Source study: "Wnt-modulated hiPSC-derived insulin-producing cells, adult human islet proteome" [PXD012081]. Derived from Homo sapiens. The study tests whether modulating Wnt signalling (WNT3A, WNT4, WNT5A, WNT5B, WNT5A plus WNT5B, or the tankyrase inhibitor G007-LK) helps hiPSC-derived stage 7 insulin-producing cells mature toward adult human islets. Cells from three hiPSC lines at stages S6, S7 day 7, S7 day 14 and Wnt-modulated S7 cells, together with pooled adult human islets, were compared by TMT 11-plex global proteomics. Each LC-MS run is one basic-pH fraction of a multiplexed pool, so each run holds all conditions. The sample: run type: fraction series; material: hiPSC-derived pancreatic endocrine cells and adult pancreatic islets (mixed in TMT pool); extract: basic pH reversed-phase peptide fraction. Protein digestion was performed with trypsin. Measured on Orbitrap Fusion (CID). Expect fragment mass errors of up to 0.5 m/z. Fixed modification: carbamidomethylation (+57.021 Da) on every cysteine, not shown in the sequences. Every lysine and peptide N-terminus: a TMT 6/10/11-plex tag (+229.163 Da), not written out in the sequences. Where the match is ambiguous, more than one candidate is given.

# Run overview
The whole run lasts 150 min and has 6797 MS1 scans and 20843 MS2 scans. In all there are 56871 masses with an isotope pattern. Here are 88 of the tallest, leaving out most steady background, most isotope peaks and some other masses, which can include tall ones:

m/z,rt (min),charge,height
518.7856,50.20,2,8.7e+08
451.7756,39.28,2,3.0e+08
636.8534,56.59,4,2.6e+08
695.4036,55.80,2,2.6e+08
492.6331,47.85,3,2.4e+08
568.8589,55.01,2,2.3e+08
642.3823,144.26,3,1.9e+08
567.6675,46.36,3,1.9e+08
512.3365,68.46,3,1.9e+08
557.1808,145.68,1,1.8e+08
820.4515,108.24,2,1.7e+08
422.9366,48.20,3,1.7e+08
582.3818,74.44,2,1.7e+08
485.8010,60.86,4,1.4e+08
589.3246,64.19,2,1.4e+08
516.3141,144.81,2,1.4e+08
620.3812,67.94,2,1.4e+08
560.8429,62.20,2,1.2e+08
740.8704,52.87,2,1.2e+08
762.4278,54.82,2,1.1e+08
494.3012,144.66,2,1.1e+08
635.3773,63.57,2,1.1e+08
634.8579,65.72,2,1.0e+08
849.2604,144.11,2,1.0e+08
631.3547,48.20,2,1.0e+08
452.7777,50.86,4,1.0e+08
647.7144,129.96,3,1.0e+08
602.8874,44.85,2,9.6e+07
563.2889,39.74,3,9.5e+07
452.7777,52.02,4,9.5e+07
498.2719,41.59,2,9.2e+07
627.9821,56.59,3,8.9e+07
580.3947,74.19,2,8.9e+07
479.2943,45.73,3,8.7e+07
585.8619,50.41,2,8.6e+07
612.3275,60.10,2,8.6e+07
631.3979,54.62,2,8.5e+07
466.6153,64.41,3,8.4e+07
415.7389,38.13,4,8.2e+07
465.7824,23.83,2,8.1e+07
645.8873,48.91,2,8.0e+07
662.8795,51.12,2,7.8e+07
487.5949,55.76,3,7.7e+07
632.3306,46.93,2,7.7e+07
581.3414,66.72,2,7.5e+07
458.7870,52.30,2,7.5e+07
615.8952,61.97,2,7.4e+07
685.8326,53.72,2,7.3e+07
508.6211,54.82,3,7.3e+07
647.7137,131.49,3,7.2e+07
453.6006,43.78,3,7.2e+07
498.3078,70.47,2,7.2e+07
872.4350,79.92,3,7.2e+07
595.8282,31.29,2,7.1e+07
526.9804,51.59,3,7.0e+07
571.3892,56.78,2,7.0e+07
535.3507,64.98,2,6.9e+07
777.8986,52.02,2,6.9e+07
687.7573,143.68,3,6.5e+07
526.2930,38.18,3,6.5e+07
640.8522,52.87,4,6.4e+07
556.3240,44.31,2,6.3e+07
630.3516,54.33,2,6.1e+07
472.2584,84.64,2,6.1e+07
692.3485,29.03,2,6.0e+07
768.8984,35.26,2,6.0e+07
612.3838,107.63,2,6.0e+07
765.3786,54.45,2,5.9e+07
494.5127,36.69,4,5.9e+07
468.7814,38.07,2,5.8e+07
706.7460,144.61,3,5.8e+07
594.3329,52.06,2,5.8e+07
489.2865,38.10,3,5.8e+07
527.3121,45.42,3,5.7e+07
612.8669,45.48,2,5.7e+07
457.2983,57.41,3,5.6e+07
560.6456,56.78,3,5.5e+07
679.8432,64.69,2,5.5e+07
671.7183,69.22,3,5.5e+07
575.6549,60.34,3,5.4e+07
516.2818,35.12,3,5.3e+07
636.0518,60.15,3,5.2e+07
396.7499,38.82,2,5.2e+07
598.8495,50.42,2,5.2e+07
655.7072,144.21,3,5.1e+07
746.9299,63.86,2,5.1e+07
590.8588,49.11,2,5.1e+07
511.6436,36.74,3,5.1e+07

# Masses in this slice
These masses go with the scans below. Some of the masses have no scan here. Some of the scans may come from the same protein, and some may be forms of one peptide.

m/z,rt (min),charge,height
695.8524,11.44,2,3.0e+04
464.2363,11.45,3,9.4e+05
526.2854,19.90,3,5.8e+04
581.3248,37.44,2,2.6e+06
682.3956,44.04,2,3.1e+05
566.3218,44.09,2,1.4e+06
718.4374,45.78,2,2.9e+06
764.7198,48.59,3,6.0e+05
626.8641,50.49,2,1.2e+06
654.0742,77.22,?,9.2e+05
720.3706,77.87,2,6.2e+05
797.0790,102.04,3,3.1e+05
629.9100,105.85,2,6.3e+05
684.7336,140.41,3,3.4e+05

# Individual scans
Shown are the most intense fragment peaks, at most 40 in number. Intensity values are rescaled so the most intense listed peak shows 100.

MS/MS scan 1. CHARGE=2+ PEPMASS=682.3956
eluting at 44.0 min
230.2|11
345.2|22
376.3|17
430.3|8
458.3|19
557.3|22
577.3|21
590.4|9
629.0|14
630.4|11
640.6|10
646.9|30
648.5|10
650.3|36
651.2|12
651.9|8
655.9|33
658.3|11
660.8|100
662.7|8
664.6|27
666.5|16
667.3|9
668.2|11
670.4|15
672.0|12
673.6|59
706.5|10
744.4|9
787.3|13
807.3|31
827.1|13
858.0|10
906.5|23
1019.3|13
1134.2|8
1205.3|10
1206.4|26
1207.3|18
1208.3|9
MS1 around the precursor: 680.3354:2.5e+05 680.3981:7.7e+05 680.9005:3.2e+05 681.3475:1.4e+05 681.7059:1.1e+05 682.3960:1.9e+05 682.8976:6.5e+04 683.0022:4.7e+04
Sequences that fit:
  DIVTESNK	0.99
Source protein: Protein VAC14 homolog (VAC14, Q08AM6)
Annotated peaks: p-H2O 2+ at 673.6, y5 at 807.3, y6 at 906.5, b1 at 345.2, b3 at 557.3, y3 at 577.3, b2 at 458.3, y1 at 376.3, b5 at 787.3, y7 at 1019.3, b4 at 658.3, y4 at 706.5, a2 at 430.3

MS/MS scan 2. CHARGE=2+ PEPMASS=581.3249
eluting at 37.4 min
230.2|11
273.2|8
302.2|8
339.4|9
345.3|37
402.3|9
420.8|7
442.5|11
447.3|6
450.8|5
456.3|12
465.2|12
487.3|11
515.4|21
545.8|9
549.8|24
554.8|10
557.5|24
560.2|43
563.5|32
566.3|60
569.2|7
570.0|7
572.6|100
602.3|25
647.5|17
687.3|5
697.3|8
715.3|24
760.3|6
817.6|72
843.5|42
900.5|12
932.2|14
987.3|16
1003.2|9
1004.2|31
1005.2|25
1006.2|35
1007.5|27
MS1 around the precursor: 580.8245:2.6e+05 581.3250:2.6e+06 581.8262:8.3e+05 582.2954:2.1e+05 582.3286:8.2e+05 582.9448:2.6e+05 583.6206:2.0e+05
Sequences that fit:
  DGLSLQGSR	0.99
Source protein: Proprotein convertase subtilisin/kexin type 5 (PCSK5, Q92824)
Annotated peaks: p-H2O 2+ at 572.6, y8 at 817.6, y5 at 560.2, b6 at 843.5, b1 at 345.3, b4 at 602.3, b5 at 715.3, b3 at 515.4, y6 at 647.5, b7 at 900.5, a3 at 487.3, b2 at 402.3, b5-H2O at 697.3, y3-NH3 at 302.2, y7 at 760.3, y4 at 447.3, a5 at 687.3

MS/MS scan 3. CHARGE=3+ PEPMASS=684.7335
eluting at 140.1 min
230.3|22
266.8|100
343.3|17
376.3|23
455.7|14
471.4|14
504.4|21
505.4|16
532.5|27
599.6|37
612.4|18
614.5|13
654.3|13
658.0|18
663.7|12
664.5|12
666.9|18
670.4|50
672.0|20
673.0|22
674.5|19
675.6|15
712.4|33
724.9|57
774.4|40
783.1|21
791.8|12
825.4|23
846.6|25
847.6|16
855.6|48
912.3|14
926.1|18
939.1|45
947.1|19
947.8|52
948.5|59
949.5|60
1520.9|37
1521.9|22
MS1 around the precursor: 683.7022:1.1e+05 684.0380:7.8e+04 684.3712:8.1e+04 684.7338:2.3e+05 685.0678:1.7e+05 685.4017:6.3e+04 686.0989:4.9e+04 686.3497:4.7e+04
Sequences that fit:
  IQQILTSTGFSDKR	0.99
Source protein: Dimethyladenosine transferase (DIMT1, Q9UNQ2)
Annotated peaks: y2 2+ at 266.8, y13 2+ at 855.6, b3 at 599.6, b12 at 1520.9, b4 at 712.4, y2 at 532.5, y13-H2O 2+ at 846.6, b5 at 825.4, y8 3+ at 376.3, b12 isotope at 1521.9, b1 at 343.3, b2 at 471.4, y9 2+ at 614.5, y12 2+ at 791.8

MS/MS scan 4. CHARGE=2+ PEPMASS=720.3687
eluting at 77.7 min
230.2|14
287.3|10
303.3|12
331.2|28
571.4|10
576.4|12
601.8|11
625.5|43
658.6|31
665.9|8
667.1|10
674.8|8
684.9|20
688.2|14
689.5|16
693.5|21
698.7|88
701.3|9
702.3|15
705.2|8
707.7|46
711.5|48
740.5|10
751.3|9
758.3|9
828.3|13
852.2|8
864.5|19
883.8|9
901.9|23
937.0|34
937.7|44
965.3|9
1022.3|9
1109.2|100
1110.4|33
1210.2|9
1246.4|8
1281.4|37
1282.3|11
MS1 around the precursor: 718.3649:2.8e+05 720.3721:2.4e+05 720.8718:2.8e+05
Sequences that fit:
  TPCYITGWGR	0.99
Source protein: Chymotrypsin-like elastase family member 3A (CELA3A, P09093) (or a close relative)
Annotated peaks: y9 at 1109.2, p-H2O 2+ at 711.5, y9 isotope at 1110.4, b1 at 331.2, b5 at 864.5, y6 at 689.5, a1 at 303.3, y5 at 576.4, b4 at 751.3

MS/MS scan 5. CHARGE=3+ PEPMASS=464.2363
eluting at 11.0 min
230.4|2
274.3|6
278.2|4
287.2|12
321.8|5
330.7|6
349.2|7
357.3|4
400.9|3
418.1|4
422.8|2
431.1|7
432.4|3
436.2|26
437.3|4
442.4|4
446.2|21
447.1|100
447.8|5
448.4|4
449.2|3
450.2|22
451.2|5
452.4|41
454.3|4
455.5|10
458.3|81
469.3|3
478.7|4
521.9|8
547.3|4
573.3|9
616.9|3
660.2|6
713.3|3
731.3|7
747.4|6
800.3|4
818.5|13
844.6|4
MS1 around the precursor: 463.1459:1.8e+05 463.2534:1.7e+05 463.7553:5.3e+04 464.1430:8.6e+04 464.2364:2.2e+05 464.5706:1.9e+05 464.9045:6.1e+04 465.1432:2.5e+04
Sequences that fit:
  YGPPSSHSSSR	0.99
Source protein: Chymotrypsin-like elastase family member 3A (CELA3A, P09093)
Annotated peaks: p-H2O 3+ at 458.3, y4 at 436.2, b2 at 450.2, b6 at 818.5, y5 2+ at 287.2, y5 at 573.3, b8 2+ at 521.9, b5 at 731.3, y3 at 349.2, y6 2+ at 330.7, y6 at 660.2, y7 at 747.4, b2 isotope at 451.2, y4 isotope at 437.3, b3 at 547.3, y8 2+ at 422.8

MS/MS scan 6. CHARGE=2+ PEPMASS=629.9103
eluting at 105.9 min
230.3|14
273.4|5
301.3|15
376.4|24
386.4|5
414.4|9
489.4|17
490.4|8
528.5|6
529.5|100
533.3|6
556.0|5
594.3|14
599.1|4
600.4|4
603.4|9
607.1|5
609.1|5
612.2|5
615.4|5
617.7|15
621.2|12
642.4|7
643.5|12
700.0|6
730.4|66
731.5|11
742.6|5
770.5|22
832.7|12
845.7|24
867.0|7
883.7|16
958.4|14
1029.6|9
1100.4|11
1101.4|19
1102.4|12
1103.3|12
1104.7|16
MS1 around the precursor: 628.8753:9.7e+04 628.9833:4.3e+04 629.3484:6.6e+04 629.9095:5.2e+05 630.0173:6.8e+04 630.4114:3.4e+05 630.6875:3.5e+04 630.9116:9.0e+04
Sequences that fit:
  AIDLQIK	0.99
Source protein: Nesprin-2 (SYNE2, Q8WXH0)
Annotated peaks: b3 at 529.5, y4 at 730.4, y1 at 376.4, y5 at 845.7, b5 at 770.5, y2 at 489.4, b6 at 883.7, b1 at 301.3, y3 at 617.7, p-H2O 2+ at 621.2, y4 isotope at 731.5, b2 at 414.4, b4 at 642.4, a1 at 273.4, a5 at 742.6, a2 at 386.4, y3-NH3 at 600.4

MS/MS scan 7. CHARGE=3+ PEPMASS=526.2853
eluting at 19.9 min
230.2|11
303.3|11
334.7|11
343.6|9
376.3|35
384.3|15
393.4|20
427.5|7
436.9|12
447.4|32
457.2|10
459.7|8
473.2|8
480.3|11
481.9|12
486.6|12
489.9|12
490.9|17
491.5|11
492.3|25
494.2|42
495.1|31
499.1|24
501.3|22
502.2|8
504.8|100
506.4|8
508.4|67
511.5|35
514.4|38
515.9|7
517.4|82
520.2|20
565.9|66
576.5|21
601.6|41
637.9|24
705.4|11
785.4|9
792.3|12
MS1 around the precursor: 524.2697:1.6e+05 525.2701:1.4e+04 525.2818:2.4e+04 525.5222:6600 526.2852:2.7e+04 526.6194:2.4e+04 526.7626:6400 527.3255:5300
Sequences that fit:
  HM(+15.99)ATVSEEAK	0.99
Source protein: BCL-6 corepressor-like protein 1 (BCORL1, Q5H9F3)
Annotated peaks: b8 2+ at 565.9, b9 2+ at 601.6, b2 at 514.4, y1 at 376.3, y2 at 447.4, b7-H2O 2+ at 492.3, b7 2+ at 501.3, y3 at 576.5, b5 2+ at 393.4, b5-H2O 2+ at 384.3, b6 2+ at 436.9, y5 at 792.3, y4 at 705.4, b5 at 785.4

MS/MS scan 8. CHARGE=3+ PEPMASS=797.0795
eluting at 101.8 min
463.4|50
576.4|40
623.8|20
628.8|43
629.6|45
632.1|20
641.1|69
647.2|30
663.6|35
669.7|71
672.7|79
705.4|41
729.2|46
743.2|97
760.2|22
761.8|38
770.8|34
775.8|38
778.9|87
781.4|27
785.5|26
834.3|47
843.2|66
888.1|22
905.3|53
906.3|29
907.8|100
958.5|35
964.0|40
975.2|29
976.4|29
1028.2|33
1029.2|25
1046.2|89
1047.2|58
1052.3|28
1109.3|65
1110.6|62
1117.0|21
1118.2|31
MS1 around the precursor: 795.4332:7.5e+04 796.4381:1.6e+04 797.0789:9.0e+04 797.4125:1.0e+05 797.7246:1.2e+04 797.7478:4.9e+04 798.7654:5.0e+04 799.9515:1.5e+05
Sequences that fit:
  EGACLGASAPHGFAEELSK	0.99
Source protein: Plexin-A3 (PLXNA3, P51805)
Annotated peaks: b16 2+ at 907.8, b13 2+ at 743.2, y10 2+ at 672.7, b12 2+ at 669.7, b11 2+ at 641.1, b15 2+ at 843.2, y8 at 1109.3, y6 at 905.3, y2 at 463.4, y5 at 834.3, y4 at 705.4, y3 at 576.4, b17 2+ at 964.0, b4 at 647.2, b8 at 975.2, y6 isotope at 906.3, y7 at 1052.3, b5 at 760.2, b7 at 888.1, y9 2+ at 623.8

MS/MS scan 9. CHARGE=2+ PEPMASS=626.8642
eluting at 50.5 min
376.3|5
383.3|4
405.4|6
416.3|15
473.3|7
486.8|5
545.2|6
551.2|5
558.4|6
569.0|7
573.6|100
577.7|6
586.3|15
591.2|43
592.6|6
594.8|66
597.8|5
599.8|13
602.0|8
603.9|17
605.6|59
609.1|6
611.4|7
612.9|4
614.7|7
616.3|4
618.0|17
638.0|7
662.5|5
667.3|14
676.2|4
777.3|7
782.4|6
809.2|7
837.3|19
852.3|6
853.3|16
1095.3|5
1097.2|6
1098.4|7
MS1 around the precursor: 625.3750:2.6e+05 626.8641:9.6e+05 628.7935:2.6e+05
Sequences that fit:
  ADGLPVAPQR	0.99
Source protein: BCL-6 corepressor-like protein 1 (BCORL1, Q5H9F3)
Annotated peaks: y8 at 837.3, p-H2O 2+ at 618.0, b7 at 853.3, b2 at 416.3, b4 at 586.3, y6 at 667.3, b3 at 473.3, a4 at 558.4, b6 at 782.4, y3-NH3 at 383.3

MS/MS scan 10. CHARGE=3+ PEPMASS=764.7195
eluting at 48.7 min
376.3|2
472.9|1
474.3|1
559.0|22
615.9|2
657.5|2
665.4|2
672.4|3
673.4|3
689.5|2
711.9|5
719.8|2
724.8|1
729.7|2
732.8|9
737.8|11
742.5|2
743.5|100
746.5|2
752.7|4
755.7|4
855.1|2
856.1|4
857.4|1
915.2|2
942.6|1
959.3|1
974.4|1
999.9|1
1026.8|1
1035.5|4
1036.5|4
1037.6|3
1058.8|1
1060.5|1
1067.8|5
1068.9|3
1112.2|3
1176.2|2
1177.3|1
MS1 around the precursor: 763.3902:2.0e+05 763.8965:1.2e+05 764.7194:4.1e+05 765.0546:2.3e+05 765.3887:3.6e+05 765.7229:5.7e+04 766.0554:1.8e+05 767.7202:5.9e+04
Sequences that fit:
  DELKGDNM(+15.99)YSCEK	0.90
Source protein: Ubiquitin carboxyl-terminal hydrolase 33 (USP33, Q8TEY7)
Annotated peaks: b6 2+ at 559.0, b7 2+ at 615.9

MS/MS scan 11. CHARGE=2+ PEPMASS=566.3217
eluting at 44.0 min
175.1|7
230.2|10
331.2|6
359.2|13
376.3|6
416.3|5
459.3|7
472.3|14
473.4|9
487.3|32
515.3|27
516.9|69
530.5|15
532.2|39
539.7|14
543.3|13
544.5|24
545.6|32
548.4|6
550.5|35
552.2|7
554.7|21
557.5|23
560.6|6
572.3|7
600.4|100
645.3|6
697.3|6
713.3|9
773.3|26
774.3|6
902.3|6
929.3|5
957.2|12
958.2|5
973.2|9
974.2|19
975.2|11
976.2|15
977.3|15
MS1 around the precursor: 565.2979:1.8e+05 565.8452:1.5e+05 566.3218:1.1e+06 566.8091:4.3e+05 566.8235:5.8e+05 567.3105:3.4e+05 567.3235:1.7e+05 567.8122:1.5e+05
Sequences that fit:
  EGALPPYR	0.98
Source protein: General transcription factor 3C polypeptide 5 (GTF3C5, Q9Y5Q8)
Annotated peaks: b4 at 600.4, y4 at 532.2, b3 at 487.3, y4-NH3 at 515.3, y7 at 773.3, p-H2O 2+ at 557.5, b1 at 359.2, a4 at 572.3, y1 at 175.1, a3 at 459.3, y7 isotope at 774.3, a1 at 331.2, y5 at 645.3, b5 at 697.3, a7 at 929.3, b2 at 416.3

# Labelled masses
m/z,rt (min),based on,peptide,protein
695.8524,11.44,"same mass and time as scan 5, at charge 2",YGPPSSHSSSR,CELA3A
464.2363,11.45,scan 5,YGPPSSHSSSR,CELA3A
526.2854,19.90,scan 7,HM(+15.99)ATVSEEAK,BCORL1
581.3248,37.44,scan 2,DGLSLQGSR,PCSK5
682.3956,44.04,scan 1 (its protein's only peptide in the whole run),DIVTESNK,VAC14 (rests on one peptide)
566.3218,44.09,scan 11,EGALPPYR,GTF3C5
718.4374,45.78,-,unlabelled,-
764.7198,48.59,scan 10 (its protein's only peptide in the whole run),DELKGDNM(+15.99)YSCEK,USP33 (rests on one peptide)
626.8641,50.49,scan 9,ADGLPVAPQR,BCORL1
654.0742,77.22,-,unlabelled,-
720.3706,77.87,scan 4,TPCYITGWGR,CELA3A (or a close relative)
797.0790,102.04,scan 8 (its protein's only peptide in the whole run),EGACLGASAPHGFAEELSK,PLXNA3 (rests on one peptide)
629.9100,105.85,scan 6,AIDLQIK,SYNE2
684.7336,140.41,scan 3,IQQILTSTGFSDKR,DIMT1

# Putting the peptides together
- Scans 4 and 5: 2 peptides of Chymotrypsin-like elastase family member 3A (CELA3A, P09093). These scans cover residues 18-28 and 155-164 of its 270 residues. 1 of the peptides could also come from a close relative.
- Scans 7 and 9: 2 peptides of BCL-6 corepressor-like protein 1 (BCORL1, Q5H9F3). These scans cover residues 1068-1077 and 1426-1435 of its 1785 residues.